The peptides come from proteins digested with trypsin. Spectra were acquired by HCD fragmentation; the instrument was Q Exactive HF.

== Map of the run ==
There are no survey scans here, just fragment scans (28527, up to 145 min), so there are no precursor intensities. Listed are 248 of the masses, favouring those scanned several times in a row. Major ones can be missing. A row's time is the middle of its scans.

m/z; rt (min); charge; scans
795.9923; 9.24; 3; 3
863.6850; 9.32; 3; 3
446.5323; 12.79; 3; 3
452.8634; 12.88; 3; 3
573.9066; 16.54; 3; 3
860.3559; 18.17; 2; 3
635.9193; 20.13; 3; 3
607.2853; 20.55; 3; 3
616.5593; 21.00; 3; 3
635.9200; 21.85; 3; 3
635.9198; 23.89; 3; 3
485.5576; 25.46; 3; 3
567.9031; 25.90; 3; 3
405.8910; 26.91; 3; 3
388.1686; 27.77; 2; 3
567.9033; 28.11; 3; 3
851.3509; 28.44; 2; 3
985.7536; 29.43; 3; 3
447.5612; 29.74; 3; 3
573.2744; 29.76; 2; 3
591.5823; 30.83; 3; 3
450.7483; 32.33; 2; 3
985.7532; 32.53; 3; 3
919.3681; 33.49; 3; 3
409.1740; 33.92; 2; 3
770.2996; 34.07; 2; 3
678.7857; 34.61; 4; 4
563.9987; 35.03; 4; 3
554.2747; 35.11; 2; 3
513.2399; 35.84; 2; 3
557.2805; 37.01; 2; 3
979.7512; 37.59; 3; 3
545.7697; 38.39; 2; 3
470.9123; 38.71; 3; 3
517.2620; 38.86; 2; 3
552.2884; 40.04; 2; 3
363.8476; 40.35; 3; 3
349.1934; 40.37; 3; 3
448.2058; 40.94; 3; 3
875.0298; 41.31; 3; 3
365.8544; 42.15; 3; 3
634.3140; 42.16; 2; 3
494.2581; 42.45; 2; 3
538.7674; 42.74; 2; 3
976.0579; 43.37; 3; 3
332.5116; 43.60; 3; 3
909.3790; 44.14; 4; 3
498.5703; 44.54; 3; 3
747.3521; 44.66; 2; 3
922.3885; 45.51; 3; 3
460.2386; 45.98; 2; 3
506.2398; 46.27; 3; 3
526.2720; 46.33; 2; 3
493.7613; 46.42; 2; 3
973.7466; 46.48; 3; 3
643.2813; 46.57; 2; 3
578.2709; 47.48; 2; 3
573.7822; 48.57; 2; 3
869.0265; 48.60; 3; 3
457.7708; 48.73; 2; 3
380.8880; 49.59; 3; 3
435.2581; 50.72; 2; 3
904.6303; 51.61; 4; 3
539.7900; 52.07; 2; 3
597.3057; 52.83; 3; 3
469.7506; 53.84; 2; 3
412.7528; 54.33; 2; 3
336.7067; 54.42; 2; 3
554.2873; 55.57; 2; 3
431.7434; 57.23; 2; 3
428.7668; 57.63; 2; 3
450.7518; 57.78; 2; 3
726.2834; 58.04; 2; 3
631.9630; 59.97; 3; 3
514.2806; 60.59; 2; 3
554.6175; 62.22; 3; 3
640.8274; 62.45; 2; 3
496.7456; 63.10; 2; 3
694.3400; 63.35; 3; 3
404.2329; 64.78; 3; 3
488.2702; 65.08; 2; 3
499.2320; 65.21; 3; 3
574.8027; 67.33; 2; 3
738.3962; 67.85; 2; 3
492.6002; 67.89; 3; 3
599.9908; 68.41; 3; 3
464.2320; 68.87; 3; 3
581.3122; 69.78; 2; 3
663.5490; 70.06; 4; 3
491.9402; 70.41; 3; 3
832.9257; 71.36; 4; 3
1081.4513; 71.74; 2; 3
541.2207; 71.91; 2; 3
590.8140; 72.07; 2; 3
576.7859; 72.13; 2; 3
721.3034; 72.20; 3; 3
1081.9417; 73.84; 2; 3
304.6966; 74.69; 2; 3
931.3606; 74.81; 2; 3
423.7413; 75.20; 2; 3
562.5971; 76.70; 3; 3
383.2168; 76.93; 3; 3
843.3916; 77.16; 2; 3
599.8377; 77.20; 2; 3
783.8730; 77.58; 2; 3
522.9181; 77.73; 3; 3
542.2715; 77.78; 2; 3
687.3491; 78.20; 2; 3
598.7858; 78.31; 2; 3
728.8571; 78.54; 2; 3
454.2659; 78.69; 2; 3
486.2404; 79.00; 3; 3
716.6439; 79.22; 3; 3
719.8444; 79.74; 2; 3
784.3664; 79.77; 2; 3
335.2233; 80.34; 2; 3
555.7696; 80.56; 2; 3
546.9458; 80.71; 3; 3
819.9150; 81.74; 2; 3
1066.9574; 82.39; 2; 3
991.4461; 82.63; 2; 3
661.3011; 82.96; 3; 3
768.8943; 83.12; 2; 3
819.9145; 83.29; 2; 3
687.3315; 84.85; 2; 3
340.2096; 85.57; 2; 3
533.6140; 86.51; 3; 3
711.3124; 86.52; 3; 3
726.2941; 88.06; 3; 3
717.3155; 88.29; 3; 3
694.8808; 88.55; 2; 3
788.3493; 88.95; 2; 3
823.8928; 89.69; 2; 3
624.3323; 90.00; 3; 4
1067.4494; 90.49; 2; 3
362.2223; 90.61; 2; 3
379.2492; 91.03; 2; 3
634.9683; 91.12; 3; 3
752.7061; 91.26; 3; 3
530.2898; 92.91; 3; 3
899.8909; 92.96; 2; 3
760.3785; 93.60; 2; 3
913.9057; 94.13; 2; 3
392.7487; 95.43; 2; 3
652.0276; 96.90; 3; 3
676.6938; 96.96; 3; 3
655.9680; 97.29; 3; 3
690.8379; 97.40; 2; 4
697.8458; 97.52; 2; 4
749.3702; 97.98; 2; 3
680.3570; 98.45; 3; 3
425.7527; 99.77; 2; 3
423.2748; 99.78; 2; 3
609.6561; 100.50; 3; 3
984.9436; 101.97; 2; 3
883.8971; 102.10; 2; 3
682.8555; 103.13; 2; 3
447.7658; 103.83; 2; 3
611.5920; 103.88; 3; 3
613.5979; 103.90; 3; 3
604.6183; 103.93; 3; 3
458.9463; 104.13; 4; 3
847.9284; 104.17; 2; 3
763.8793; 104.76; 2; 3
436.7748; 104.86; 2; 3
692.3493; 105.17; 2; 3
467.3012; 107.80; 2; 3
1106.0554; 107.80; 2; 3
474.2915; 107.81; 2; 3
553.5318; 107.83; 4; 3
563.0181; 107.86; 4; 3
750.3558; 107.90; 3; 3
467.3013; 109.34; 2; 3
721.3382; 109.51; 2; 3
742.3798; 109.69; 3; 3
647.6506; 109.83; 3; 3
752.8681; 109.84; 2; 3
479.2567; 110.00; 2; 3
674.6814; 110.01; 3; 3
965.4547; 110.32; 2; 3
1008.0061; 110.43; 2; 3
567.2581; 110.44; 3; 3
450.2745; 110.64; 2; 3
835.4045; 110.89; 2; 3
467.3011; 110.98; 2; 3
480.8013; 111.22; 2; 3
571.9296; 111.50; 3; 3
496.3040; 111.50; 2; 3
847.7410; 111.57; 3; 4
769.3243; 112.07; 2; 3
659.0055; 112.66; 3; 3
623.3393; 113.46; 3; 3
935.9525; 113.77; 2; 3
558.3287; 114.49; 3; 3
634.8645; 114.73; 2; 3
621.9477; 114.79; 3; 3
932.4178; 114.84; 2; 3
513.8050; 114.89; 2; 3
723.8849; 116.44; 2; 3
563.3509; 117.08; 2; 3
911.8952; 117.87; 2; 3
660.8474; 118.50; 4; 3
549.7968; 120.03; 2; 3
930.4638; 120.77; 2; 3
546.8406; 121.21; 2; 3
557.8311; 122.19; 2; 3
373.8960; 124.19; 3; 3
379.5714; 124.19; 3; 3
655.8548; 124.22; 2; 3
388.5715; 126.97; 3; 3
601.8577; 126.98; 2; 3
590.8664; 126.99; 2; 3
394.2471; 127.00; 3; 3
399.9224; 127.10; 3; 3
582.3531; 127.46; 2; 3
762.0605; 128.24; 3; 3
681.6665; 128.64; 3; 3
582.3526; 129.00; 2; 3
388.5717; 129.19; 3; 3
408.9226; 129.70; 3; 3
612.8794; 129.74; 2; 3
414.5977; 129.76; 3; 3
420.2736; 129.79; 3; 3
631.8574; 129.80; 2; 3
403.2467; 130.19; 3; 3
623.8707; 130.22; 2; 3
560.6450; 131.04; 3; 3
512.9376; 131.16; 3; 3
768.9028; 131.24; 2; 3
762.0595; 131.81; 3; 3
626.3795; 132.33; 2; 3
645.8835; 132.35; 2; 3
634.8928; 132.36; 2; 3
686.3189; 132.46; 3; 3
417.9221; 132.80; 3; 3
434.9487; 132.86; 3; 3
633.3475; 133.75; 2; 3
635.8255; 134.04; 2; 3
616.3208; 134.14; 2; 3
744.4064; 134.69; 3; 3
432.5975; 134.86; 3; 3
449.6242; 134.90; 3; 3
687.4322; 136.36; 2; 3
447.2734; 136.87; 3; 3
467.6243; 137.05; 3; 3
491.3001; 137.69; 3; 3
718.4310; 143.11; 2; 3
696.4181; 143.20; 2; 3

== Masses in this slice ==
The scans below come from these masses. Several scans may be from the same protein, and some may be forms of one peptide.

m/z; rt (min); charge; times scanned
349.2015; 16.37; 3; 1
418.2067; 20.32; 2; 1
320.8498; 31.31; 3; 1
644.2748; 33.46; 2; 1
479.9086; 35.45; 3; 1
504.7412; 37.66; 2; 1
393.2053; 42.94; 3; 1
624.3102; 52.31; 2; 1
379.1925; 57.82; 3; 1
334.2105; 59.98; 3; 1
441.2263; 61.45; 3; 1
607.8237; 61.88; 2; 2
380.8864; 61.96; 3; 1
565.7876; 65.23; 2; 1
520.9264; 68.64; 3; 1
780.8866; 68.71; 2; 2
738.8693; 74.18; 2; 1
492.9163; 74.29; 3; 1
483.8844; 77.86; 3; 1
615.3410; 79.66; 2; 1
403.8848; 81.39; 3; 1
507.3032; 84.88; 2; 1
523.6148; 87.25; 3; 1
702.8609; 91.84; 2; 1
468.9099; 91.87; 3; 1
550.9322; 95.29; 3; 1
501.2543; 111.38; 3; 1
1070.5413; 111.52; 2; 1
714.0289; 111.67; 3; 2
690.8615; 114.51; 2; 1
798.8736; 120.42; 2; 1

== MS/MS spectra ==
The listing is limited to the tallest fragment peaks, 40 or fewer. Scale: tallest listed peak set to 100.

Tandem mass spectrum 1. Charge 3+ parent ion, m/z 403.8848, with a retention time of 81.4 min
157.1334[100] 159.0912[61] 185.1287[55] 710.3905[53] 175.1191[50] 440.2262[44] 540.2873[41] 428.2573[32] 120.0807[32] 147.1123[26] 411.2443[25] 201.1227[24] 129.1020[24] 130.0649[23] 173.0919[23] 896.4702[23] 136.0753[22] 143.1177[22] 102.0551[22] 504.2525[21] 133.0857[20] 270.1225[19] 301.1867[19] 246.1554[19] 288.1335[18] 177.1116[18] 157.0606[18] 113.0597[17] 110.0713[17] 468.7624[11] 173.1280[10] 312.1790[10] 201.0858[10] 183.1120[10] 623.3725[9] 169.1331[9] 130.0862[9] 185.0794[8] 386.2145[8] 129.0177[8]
Call: LAEWGIEVHR
Conf.: secure
Assignments:
imm(E) 102.0551
imm(H) 110.0713
a2 157.1334
imm(W) 159.0912
int(AE-CO) 173.0919
y1 175.1191
b2 185.1287
int(AE) 201.0858
y2 312.1790
y3 411.2443
y7-NH3++ 440.2262
y8-H2O++ 504.2525
y4 540.2873
y6 710.3905
y7 896.4702

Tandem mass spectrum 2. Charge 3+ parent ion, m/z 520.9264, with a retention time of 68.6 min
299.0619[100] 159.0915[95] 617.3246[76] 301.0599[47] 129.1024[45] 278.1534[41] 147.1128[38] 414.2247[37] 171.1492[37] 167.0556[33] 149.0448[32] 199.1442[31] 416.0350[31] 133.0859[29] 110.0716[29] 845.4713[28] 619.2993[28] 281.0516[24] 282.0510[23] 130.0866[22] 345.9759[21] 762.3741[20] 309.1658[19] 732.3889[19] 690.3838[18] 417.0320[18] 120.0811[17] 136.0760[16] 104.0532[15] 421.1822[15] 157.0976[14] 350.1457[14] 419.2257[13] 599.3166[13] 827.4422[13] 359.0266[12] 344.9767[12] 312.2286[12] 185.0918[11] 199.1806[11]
Call: VGEGTTVNWPTGTGGK
Conf.: probable
Assignments:
a2 129.1024
y1-NH3 130.0866
y1 147.1128
b2 157.0976
imm(W) 159.0915
y7++ 309.1658
y5 419.2257
y7-H2O 599.3166
y7 617.3246

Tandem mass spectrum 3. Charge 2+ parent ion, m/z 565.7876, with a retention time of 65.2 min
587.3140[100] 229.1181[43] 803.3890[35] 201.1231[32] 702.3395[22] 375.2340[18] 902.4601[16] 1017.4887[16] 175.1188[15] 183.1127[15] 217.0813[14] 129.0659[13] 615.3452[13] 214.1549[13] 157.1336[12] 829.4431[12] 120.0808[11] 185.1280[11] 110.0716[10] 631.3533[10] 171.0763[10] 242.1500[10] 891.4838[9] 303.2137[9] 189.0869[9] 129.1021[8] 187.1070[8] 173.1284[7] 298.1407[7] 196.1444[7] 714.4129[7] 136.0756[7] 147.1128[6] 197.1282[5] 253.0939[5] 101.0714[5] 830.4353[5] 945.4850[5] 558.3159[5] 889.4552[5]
Call: LDVTDPDSIR
Conf.: secure
Assignments:
y1 175.1188
int(TD-CO) 189.0869
a2 201.1231
int(TD) 217.0813
b2 229.1181
y3 375.2340
y5 587.3140
y6 702.3395
y7 803.3890
y8 902.4601
y9 1017.4887

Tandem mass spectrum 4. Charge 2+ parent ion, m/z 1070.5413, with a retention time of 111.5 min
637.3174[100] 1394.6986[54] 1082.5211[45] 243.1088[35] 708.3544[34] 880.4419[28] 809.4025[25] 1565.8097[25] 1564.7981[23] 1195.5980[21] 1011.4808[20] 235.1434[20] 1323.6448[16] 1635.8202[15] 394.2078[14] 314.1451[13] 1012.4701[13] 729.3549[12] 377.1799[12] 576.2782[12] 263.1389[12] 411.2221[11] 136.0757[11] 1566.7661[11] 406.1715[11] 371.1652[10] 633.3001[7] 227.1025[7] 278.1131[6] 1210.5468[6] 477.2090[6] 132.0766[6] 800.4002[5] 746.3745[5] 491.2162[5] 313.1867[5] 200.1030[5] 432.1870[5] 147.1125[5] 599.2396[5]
Call: VYNQAGIAQIAMATAPEYTK
Conf.: secure
Assignments:
imm(Y) 136.0757
y1 147.1125
int(QA) 200.1030
int(PE) 227.1025
a2 235.1434
int(NQ) 243.1088
b2 263.1389
int(YN) 278.1131
int(IAQ) 313.1867
int(NQA) 314.1451
int(NQAG) 371.1652
b3 377.1799
int(YNQ) 406.1715
y3 411.2221
int(YNQA) 477.2090
int(PEYT) 491.2162
b5 576.2782
b6 633.3001
y5 637.3174
y6 708.3544
b7-NH3 729.3549
b7 746.3745
b8-NH3 800.4002
y7 809.4025
y8 880.4419
y9 1011.4808
y10 1082.5211
y11 1195.5980
y12 1323.6448
y13 1394.6986
y15 1564.7981
y15 isotope 1565.8097
y16 1635.8202

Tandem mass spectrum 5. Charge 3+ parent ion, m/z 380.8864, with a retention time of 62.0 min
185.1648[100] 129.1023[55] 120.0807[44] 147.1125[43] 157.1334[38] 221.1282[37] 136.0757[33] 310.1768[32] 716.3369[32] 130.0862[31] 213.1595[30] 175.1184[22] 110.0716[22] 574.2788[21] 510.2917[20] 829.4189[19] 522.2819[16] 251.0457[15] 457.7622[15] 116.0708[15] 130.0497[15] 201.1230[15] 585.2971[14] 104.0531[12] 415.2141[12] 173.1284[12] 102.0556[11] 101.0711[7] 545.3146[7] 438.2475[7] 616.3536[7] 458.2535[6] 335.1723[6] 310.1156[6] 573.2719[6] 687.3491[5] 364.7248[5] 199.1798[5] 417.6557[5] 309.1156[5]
Call: VIVLMEHTAK
Conf.: secure
Assignments:
imm(E) 102.0556
imm(M) 104.0531
imm(H) 110.0716
y1-H2O 129.1023
y1-NH3 130.0862
y1 147.1125
a2 185.1648
y2-NH3 201.1230
b2 213.1595
y7++ 415.2141
y4-H2O 438.2475
y5 585.2971
y6 716.3369
y7 829.4189

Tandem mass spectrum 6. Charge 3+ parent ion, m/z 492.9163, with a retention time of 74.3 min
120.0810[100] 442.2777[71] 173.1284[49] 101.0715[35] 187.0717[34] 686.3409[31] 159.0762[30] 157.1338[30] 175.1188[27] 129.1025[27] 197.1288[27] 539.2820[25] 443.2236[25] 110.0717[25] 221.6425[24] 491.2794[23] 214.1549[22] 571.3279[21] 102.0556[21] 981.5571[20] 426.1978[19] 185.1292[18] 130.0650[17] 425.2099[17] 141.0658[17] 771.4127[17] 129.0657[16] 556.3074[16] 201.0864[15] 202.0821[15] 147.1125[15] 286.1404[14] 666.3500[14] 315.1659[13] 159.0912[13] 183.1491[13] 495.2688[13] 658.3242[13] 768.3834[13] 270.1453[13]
Call: GEVVASTFDEPAVR
Conf.: probable
Assignments:
imm(E) 102.0556
imm(F) 120.0810
a2 159.0762
y1 175.1188
b2 187.0717
y4++ 221.6425
b3 286.1404
y4 442.2777
y6 686.3409

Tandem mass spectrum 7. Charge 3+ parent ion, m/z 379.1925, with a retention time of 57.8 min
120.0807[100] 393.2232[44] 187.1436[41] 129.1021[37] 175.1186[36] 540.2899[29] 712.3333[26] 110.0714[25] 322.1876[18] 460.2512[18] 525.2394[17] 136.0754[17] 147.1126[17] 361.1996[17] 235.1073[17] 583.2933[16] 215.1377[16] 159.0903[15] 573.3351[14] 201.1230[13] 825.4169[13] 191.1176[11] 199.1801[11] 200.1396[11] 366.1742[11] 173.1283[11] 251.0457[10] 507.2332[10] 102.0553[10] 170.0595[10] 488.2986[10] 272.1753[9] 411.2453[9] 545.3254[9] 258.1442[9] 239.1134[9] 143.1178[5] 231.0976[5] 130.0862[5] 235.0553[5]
Call: HTGATGAFAFR
Conf.: secure
Assignments:
imm(H) 110.0714
imm(F) 120.0807
y1 175.1186
b2 239.1134
y2 322.1876
y3 393.2232
b6-H2O 507.2332
b6 525.2394
y4 540.2899

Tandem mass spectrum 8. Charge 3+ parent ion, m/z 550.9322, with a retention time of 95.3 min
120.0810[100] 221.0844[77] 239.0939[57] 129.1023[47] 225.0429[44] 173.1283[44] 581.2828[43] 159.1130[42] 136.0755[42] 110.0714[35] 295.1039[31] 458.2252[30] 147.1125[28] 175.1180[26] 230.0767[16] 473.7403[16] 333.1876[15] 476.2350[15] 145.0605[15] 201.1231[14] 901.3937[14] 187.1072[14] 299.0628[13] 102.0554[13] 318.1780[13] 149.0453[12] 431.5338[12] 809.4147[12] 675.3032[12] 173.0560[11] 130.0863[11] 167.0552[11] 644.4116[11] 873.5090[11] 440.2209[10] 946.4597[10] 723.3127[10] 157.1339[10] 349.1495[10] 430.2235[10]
Call: DGGFISQHDFTIASR
Conf.: secure
Assignments:
imm(H) 110.0714
imm(F) 120.0810
a2 145.0605
b2 173.0560
y1 175.1180
b3 230.0767
int(GFI) 318.1780
y3 333.1876
y8++ 473.7403
y10++ 581.2828
y7 809.4147
y8 946.4597

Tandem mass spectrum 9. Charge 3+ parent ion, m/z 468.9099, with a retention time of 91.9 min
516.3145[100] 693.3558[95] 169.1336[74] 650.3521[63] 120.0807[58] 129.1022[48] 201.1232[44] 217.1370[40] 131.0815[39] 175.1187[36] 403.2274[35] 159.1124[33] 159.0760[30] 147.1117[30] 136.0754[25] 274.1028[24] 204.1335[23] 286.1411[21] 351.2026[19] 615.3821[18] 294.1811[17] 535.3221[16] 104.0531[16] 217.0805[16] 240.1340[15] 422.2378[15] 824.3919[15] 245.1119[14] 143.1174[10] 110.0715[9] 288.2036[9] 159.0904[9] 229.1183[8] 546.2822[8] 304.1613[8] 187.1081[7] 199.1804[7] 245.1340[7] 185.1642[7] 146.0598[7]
Call: SADLGMNTVLVER
Conf.: secure
Assignments:
imm(M) 104.0531
a2 131.0815
b2 159.0760
y1 175.1187
b3 274.1028
int(DLG) 286.1411
y2 304.1613
y3 403.2274
y4 516.3145
y5 615.3821

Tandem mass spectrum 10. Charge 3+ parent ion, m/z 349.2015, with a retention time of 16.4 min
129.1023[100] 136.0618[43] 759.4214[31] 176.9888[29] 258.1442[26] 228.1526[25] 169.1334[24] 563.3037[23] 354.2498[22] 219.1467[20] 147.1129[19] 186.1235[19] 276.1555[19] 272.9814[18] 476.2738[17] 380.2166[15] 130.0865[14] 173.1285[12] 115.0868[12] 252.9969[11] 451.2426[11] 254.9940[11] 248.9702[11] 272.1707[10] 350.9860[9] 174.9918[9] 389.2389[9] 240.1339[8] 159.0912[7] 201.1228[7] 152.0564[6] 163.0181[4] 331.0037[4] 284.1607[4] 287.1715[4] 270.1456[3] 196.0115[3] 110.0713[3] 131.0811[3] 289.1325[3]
Call: TGKPVSSIEK
Conf.: secure
Assignments:
y1-H2O 129.1023
y1-NH3 130.0865
a2 131.0811
y1 147.1129
y2-H2O 258.1442
b3-NH3 270.1456
y2 276.1555
int(PVS) 284.1607
b3 287.1715
y7++ 380.2166
y3 389.2389
y4 476.2738
y5 563.3037
y7 759.4214

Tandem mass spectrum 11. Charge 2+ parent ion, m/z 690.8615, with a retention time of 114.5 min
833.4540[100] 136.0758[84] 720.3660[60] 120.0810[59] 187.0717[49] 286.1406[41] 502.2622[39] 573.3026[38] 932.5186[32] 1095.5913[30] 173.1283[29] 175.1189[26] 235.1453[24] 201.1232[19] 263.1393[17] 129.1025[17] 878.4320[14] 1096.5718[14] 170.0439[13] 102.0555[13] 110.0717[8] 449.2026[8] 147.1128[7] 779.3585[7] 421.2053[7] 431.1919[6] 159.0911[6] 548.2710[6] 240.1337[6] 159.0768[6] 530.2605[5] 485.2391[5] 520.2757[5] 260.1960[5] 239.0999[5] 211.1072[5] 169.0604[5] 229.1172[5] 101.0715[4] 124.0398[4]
Call: EGVYVLFAPTER
Conf.: secure
Assignments:
a1 102.0555
imm(F) 120.0810
imm(Y) 136.0758
a2 159.0768
b2-H2O 169.0604
y1 175.1189
b2 187.0717
int(VY-CO) 235.1453
int(VY) 263.1393
b3 286.1406
a4 421.2053
b4-H2O 431.1919
b4 449.2026
y4-NH3 485.2391
y4 502.2622
a5 520.2757
b5-H2O 530.2605
b5 548.2710
y5 573.3026
y6 720.3660
y7 833.4540
y8 932.5186
y9 1095.5913

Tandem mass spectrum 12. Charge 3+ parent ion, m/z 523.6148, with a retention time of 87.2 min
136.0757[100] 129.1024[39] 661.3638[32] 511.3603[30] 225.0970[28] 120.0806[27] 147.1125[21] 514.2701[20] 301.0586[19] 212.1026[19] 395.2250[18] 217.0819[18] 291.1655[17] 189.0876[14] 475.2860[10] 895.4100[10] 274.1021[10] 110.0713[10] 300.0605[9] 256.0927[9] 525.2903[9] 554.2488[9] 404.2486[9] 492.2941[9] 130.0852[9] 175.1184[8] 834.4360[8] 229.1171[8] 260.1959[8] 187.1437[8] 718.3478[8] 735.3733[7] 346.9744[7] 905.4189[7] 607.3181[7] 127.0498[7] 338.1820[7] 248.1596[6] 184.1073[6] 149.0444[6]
Call: KVAVLYGNDDVFTK
Conf.: probable
Assignments:
imm(F) 120.0806
y1-H2O 129.1024
y1-NH3 130.0852
imm(Y) 136.0757
y1 147.1125
y2 248.1596
y3 395.2250
b5 511.3603
y8 895.4100

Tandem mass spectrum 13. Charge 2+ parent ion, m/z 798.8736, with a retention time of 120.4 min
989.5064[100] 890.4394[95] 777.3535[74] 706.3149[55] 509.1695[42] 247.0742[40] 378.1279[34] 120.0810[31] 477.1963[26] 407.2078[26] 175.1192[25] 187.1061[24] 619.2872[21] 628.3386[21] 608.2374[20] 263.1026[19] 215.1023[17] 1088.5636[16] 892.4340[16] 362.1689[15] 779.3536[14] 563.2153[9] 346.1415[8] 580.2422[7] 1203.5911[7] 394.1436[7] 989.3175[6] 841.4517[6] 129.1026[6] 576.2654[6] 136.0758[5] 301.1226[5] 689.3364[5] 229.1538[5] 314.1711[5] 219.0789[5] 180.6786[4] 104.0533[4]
Call: MDFDVVIASPDTMR
Conf.: secure
Assignments:
imm(M) 104.0533
imm(F) 120.0810
y1 175.1192
int(DV-CO) 187.1061
int(DV) 215.1023
a2 219.0789
b2 247.0742
int(DF) 263.1026
int(DVV) 314.1711
int(FDV) 362.1689
int(DFD) 378.1279
b3 394.1436
y3 407.2078
int(DFDV) 477.1963
b4 509.1695
a5 580.2422
b5 608.2374
y5 619.2872
y6 706.3149
y7 777.3535
y8 890.4394
y9 989.5064
y10 1088.5636
y11 1203.5911

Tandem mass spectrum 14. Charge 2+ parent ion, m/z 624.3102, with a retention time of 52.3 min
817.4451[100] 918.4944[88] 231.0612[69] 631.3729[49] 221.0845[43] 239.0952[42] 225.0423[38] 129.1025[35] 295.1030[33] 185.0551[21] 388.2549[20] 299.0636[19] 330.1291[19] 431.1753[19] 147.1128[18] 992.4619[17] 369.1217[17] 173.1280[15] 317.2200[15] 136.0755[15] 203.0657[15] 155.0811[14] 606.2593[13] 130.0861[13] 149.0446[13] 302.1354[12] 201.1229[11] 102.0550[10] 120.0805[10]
Call: DDVTGEATAAGLK
Conf.: secure
Assignments:
imm(E) 102.0550
y1-H2O 129.1025
y1-NH3 130.0861
y1 147.1128
int(VT-CO) 173.1280
int(VT) 201.1229
a2 203.0657
b2 231.0612
a3 302.1354
y3 317.2200
b3 330.1291
y4 388.2549
b4 431.1753
y7 631.3729
y9 817.4451
y10 918.4944

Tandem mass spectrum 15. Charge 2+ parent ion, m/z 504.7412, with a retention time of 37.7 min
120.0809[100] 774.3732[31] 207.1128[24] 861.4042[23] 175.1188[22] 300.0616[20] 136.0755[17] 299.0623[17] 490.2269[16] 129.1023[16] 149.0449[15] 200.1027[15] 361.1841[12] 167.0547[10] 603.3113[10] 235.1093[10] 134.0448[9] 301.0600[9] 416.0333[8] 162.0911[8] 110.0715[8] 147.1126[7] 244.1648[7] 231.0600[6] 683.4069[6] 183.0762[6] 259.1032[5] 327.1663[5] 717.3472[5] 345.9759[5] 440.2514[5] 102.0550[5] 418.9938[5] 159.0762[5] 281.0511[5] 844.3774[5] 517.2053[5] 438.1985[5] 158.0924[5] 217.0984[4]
Call: FSGNLEADR
Conf.: secure
Assignments:
imm(E) 102.0550
imm(F) 120.0809
y1-NH3 158.0924
y1 175.1188
a2 207.1128
b2-H2O 217.0984
b2 235.1093
int(SGN) 259.1032
y3 361.1841
y4 490.2269
y5 603.3113
y6 717.3472
y7 774.3732
y8-NH3 844.3774
y8 861.4042

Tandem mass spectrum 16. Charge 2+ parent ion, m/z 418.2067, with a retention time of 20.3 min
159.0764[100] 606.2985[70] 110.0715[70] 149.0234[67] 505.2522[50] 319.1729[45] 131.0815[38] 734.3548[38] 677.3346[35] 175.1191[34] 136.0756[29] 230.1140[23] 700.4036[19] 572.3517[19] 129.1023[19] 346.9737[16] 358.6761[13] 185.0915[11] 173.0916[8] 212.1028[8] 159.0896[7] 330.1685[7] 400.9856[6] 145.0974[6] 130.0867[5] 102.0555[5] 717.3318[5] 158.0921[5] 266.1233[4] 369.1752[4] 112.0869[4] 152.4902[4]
Call: TGATWSGR
Conf.: secure
Assignments:
imm(R-NH3) 112.0869
a2 131.0815
int(AT-CO) 145.0974
y1-NH3 158.0921
b2 159.0764
imm(W) 159.0896
int(AT) 173.0916
y1 175.1191
b3-H2O 212.1028
b3 230.1140
y3 319.1729
y6-H2O++ 330.1685
y7-H2O++ 358.6761
y4 505.2522
y5 606.2985
y6 677.3346
y7-NH3 717.3318
y7 734.3548

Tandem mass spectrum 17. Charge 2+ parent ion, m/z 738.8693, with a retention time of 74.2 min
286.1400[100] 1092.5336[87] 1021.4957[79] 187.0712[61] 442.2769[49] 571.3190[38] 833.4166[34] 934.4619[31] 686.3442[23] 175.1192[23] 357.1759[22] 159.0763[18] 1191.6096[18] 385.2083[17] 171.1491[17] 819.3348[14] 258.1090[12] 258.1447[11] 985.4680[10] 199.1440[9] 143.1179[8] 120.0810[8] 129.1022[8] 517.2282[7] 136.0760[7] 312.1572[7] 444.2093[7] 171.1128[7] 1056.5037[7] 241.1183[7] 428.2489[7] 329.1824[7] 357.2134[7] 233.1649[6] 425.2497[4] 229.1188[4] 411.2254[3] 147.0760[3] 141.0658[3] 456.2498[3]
Same neutral mass as scan 6, at another charge and at about the same time. Shared peaks include that scan's b2, b3, y1, y4 and y6.
Call: GEVVASTFDEPAVR
Conf.: secure
Assignments:
imm(F) 120.0810
int(VA-CO) 143.1179
a2 159.0763
int(VA) 171.1128
int(VV-CO) 171.1491
y1 175.1192
b2 187.0712
int(VV) 199.1440
int(EV) 229.1188
a3 258.1447
b3 286.1400
a4 357.2134
b4 385.2083
y4-NH3 425.2497
a5 428.2489
y4 442.2769
b5 456.2498
y5 571.3190
y6 686.3442
y7 833.4166
y8 934.4619
y9 1021.4957
y10 1092.5336
y11 1191.6096

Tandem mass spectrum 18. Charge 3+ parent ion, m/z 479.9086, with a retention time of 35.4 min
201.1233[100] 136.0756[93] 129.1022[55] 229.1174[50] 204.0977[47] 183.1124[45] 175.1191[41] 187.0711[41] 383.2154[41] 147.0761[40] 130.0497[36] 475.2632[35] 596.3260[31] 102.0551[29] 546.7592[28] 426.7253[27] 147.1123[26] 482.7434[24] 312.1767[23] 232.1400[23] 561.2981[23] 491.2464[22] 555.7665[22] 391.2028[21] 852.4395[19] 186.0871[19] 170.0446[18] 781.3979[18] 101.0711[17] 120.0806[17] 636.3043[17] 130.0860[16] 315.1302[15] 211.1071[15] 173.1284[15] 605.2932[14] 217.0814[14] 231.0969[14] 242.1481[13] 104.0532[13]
Call: EVVEEAGQNVAHR
Conf.: secure
Assignments:
imm(Q) 101.0711
a1 102.0551
y1 175.1191
int(GQ) 186.0871
a2 201.1233
b2-H2O 211.1071
b2 229.1174
y2 312.1767
y3 383.2154
y7++ 391.2028
y8++ 426.7253
y9++ 491.2464
y10-H2O++ 546.7592
y10++ 555.7665
y5 596.3260
y11++ 605.2932
y7 781.3979
y8 852.4395

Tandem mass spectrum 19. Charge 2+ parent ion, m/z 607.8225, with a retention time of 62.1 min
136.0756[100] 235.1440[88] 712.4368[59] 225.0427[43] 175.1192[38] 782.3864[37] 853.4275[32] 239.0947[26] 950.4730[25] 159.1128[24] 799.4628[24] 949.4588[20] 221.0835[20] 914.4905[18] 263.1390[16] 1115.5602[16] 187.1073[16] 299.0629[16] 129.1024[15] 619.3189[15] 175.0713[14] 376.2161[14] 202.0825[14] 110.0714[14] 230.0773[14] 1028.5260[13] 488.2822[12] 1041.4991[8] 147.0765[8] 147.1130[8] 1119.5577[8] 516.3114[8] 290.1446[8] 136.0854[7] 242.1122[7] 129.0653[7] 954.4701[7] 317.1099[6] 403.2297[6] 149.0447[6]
Call: VSNDSPVLLDR
Conf.: secure
Assignments:
a2 159.1128
y1 175.1192
b2 187.1073
y2 290.1446
int(SND) 317.1099
y3 403.2297
y4 516.3114
y6 712.4368
y7 799.4628
y8 914.4905
y9 1028.5260
y10 1115.5602

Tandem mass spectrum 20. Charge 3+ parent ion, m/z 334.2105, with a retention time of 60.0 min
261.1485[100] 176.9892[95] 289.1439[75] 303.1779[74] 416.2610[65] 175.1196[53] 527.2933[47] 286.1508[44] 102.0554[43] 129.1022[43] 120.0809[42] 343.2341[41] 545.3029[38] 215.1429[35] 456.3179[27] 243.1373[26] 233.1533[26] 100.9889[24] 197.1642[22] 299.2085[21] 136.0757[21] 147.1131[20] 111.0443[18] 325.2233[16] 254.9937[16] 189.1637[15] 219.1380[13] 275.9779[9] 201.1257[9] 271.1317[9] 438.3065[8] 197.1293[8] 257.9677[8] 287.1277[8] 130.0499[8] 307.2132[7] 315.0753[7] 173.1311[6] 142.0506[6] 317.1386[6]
Call: KTILELQR
Conf.: secure
Assignments:
imm(E) 102.0554
y1 175.1196
y2-NH3 286.1508
y2 303.1779
b3-H2O 325.2233
b3 343.2341
y3 416.2610
b4-H2O 438.3065
b4 456.3179
y4-H2O 527.2933
y4 545.3029

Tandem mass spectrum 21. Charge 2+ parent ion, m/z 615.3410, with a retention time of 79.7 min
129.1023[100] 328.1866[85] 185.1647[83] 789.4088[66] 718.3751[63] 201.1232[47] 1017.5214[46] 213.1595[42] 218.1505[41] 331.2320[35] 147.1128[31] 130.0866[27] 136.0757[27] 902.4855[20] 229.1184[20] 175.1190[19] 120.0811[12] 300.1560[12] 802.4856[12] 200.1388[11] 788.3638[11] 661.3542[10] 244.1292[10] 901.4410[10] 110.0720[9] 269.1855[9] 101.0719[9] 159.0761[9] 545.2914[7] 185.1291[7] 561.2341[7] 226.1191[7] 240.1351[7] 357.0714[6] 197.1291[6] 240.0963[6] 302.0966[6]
Call: VLDIAGGTGDLAK
Conf.: secure
Assignments:
y1-H2O 129.1023
y1-NH3 130.0866
y1 147.1128
int(GT) 159.0761
int(IA) 185.1291
a2 185.1647
y2-H2O 200.1388
y2-NH3 201.1232
b2 213.1595
y2 218.1505
int(LD) 229.1184
int(DIA) 300.1560
b3 328.1866
y3 331.2320
y7 661.3542
y8 718.3751
y9 789.4088
y10 902.4855
y11 1017.5214

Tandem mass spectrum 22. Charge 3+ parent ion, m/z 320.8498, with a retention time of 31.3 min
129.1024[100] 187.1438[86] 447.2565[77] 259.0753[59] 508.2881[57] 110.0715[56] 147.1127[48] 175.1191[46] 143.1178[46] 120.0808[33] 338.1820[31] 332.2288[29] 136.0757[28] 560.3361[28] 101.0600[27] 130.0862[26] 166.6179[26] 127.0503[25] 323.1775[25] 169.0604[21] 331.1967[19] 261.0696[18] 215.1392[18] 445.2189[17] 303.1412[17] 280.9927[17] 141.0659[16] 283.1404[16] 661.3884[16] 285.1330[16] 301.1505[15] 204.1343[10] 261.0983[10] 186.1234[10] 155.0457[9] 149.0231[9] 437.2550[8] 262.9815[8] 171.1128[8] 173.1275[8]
Call: EGLTIDGKK
Conf.: secure
Assignments:
y1-H2O 129.1024
y1-NH3 130.0862
y1 147.1127
y3++ 166.6179
b2-H2O 169.0604
int(DGK) 301.1505
y6++ 331.1967
y3 332.2288
y4 447.2565
y5 560.3361
y6 661.3884

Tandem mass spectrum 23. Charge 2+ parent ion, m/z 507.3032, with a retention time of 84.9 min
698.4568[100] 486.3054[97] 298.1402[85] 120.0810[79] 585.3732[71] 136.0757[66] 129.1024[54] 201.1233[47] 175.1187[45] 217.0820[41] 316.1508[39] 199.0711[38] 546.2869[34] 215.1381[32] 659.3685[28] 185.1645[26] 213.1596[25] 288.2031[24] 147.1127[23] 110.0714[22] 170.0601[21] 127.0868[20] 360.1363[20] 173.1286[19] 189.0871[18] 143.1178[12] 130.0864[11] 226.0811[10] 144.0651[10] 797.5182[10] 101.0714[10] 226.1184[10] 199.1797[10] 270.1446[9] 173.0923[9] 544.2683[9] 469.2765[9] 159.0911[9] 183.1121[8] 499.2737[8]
Call: DTVIVPTLR
Conf.: secure
Assignments:
int(TV-CO) 173.1286
y1 175.1187
int(TV-H2O) 183.1121
int(VI-CO) 185.1645
a2 189.0871
b2-H2O 199.0711
int(TV) 201.1233
int(VI) 213.1596
int(TL) 215.1381
b2 217.0820
y2 288.2031
b3-H2O 298.1402
b3 316.1508
y4-NH3 469.2765
y4 486.3054
y5 585.3732
y6 698.4568
y7 797.5182

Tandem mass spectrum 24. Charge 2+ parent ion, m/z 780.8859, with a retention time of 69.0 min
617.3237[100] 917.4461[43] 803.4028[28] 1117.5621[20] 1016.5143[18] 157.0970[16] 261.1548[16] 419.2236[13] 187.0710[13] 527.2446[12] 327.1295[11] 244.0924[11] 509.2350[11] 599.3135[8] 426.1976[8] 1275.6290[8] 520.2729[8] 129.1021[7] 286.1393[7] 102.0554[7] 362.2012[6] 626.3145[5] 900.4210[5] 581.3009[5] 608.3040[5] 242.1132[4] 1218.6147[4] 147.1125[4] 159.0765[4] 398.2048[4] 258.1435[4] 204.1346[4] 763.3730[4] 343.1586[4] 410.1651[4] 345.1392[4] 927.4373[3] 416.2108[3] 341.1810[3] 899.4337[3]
Same neutral mass as scan 2, in a different charge state and at about the same time. The peaks in common include scan 2's b2, y1, y5 and y7.
Call: VGEGTTVNWPTGTGGK
Conf.: secure
Assignments:
imm(E) 102.0554
a2 129.1021
y1 147.1125
b2 157.0970
int(GT) 159.0765
int(GE) 187.0710
y2 204.1346
int(GEG) 244.0924
a3 258.1435
y3 261.1548
b3 286.1393
b4 343.1586
int(GEGT) 345.1392
y4 362.2012
int(TTVN) 416.2108
y5 419.2236
b5-H2O 426.1976
y6 520.2729
b6-H2O 527.2446
y7-H2O 599.3135
y7 617.3237
b7-H2O 626.3145
y8 803.4028
y9-H2O 899.4337
y9-NH3 900.4210
y9 917.4461
y10 1016.5143
y11 1117.5621
y12 1218.6147
y13 1275.6290

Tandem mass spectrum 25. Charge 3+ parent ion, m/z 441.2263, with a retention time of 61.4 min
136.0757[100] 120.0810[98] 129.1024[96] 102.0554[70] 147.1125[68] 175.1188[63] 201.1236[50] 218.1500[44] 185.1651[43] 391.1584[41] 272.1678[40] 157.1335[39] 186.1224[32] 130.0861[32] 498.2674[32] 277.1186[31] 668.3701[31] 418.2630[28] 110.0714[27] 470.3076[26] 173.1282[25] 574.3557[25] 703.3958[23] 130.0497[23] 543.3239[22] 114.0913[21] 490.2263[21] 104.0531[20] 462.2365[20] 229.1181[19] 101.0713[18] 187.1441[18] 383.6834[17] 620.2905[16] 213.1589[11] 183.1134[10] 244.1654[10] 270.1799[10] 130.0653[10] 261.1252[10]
Call: FENVEEGVTVAK
Conf.: secure
Assignments:
imm(E) 102.0554
imm(F) 120.0810
y1-H2O 129.1024
y1-NH3 130.0861
y1 147.1125
y2-NH3 201.1236
y2 218.1500
b2 277.1186
b3 391.1584
y4 418.2630
a4 462.2365
b4 490.2263
y6 574.3557
y7 703.3958

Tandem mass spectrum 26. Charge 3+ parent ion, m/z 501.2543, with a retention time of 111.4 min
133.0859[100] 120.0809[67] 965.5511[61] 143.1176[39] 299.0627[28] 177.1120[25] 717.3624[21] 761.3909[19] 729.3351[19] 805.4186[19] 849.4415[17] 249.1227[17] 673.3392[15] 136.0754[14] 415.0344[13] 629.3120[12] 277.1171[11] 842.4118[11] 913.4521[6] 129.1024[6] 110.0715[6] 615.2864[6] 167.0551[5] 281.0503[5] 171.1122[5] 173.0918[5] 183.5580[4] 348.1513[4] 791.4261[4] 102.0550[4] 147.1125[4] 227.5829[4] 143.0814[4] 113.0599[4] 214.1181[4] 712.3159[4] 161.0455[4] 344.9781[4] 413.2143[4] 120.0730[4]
Call: GLFEAAALNAMHEK
Conf.: secure
Assignments:
imm(E) 102.0550
imm(H) 110.0715
imm(F) 120.0809
y1-H2O 129.1024
a2 143.1176
y1 147.1125
b2 171.1122
int(AAA) 214.1181
int(FEA) 348.1513
y3 413.2143
y5 615.2864
y6-NH3 712.3159
y6 729.3351
y7 842.4118
y8 913.4521

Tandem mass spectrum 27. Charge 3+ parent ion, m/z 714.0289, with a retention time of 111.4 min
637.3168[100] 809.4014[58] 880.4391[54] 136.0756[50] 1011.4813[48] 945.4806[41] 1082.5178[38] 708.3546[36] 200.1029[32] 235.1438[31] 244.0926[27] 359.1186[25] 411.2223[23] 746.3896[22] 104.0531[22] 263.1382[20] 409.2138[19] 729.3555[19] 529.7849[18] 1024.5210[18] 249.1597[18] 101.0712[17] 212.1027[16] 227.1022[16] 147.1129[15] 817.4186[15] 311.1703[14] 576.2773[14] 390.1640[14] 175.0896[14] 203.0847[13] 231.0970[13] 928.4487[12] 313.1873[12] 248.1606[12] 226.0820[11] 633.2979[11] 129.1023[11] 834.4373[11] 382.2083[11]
The same neutral mass as scan 4, at another charge and at about the same time. The peaks in common include scan 4's y1, y3, y5, y6, y7, y8, y9 and y10.
Call: VYNQAGIAQIAMATAPEYTK
Conf.: secure
Assignments:
imm(Q) 101.0712
imm(M) 104.0531
y1-H2O 129.1023
imm(Y) 136.0756
y1 147.1129
int(AM-CO) 175.0896
int(QA) 200.1029
int(AM) 203.0847
int(PE) 227.1022
a2 235.1438
y2 248.1606
b2 263.1382
int(IAQ) 313.1873
int(PEY) 390.1640
y3 411.2223
b5 576.2773
b6 633.2979
y5 637.3168
y6 708.3546
b7-NH3 729.3555
y7 809.4014
b8 817.4186
y8 880.4391
b9-NH3 928.4487
b9 945.4806
y9 1011.4813
y10 1082.5178

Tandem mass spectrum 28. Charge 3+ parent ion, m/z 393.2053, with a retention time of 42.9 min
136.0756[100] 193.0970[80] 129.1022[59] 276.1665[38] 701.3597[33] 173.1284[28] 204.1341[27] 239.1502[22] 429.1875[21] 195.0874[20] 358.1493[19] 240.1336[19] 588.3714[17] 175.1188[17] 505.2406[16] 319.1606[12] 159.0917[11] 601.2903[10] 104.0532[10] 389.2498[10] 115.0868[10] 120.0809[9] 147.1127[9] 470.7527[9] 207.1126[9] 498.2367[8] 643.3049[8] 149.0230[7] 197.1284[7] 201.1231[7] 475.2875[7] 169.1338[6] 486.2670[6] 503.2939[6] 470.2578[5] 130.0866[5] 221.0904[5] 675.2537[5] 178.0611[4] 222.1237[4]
Call: GYQKPVWDGK
Conf.: secure
Assignments:
y1-H2O 129.1022
y1-NH3 130.0866
imm(Y) 136.0756
y1 147.1127
imm(W) 159.0917
int(PV-CO) 169.1338
a2 193.0970
int(PV) 197.1284
y2 204.1341
b2 221.0904
y3 319.1606
y8-H2O++ 470.2578
int(PVWD) 498.2367
y4 505.2406
y6 701.3597

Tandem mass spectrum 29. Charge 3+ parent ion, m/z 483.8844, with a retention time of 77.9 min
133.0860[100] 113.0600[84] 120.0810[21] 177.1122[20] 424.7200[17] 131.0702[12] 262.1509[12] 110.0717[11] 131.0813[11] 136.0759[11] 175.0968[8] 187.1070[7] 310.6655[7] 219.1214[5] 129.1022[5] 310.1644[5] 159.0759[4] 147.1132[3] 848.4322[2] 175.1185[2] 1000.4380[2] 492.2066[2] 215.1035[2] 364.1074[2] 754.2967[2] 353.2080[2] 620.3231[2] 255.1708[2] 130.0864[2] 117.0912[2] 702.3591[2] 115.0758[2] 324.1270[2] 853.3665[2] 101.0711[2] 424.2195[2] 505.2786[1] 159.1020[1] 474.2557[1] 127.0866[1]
Call: SAGPHFVDFDDSR
Conf.: probable
Assignments:
imm(H) 110.0717
imm(F) 120.0810
a2 131.0813
b2 159.0759
y1 175.1185
y2 262.1509
y4 492.2066
y6 754.2967
y7 853.3665
y8 1000.4380

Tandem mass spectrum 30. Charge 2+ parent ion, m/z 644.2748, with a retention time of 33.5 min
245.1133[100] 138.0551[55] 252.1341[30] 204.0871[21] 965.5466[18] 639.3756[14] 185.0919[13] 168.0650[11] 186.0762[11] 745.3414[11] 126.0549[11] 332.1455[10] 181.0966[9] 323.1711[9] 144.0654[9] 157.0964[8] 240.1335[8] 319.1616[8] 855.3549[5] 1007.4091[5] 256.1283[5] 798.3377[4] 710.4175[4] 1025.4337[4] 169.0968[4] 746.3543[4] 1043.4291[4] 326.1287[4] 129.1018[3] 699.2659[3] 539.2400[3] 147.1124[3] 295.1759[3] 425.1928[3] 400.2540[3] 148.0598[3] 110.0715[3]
Call: MGHVNC(+57.02)VGTSPE
Conf.: secure
Assignments:
imm(H) 110.0715
y1 148.0598
y2 245.1133
b3 326.1287
y3 332.1455
b4 425.1928
b5 539.2400
b6 699.2659
b7 798.3377
b8 855.3549
b10-H2O 1025.4337
b10 1043.4291

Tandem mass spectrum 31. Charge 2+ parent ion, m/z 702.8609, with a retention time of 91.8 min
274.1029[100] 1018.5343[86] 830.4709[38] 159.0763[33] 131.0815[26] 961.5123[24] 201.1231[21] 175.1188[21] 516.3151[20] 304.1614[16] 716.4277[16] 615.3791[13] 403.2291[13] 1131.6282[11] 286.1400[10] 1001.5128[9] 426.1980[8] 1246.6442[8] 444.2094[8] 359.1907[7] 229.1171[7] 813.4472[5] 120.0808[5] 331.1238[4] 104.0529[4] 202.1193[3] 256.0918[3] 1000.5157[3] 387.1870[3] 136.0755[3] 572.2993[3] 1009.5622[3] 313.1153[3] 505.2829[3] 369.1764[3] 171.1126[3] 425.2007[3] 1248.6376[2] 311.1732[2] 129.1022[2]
The same neutral mass as scan 9, in a different charge state and at about the same time. The peaks in common include that scan's b2, b3, y1, y2, y3, y4 and y5.
Call: SADLGMNTVLVER
Conf.: secure
Assignments:
imm(M) 104.0529
a2 131.0815
b2 159.0763
int(LG) 171.1126
y1 175.1188
int(TV) 201.1231
int(DL) 229.1171
b3-H2O 256.0918
b3 274.1029
int(DLG) 286.1400
y2 304.1614
a4 359.1907
b4-H2O 369.1764
b4 387.1870
y3 403.2291
b5-H2O 426.1980
b5 444.2094
y4 516.3151
y5 615.3791
y6 716.4277
y7-NH3 813.4472
y7 830.4709
y8 961.5123
y9-H2O 1000.5157
y9-NH3 1001.5128
y9 1018.5343
y10 1131.6282
y11 1246.6442

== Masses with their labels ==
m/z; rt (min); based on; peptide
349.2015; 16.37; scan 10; TGKPVSSIEK
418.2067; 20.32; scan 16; TGATWSGR
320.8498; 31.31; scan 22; EGLTIDGKK
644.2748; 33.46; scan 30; MGHVNC(+57.02)VGTSPE
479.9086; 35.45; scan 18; EVVEEAGQNVAHR
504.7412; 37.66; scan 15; FSGNLEADR
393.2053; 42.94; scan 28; GYQKPVWDGK
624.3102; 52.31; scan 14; DDVTGEATAAGLK
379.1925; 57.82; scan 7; HTGATGAFAFR
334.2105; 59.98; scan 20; KTILELQR
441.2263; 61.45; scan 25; FENVEEGVTVAK
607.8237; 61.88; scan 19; VSNDSPVLLDR
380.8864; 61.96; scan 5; VIVLMEHTAK
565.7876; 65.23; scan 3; LDVTDPDSIR
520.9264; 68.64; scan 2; VGEGTTVNWPTGTGGK
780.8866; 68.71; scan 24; VGEGTTVNWPTGTGGK
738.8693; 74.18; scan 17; GEVVASTFDEPAVR
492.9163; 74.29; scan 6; GEVVASTFDEPAVR
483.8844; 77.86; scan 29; SAGPHFVDFDDSR
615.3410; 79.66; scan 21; VLDIAGGTGDLAK
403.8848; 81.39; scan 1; LAEWGIEVHR
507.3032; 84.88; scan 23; DTVIVPTLR
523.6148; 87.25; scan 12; KVAVLYGNDDVFTK
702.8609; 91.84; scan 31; SADLGMNTVLVER
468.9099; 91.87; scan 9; SADLGMNTVLVER
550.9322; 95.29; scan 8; DGGFISQHDFTIASR
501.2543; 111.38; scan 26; GLFEAAALNAMHEK
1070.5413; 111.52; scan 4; VYNQAGIAQIAMATAPEYTK
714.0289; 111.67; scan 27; VYNQAGIAQIAMATAPEYTK
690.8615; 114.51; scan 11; EGVYVLFAPTER
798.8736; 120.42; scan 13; MDFDVVIASPDTMR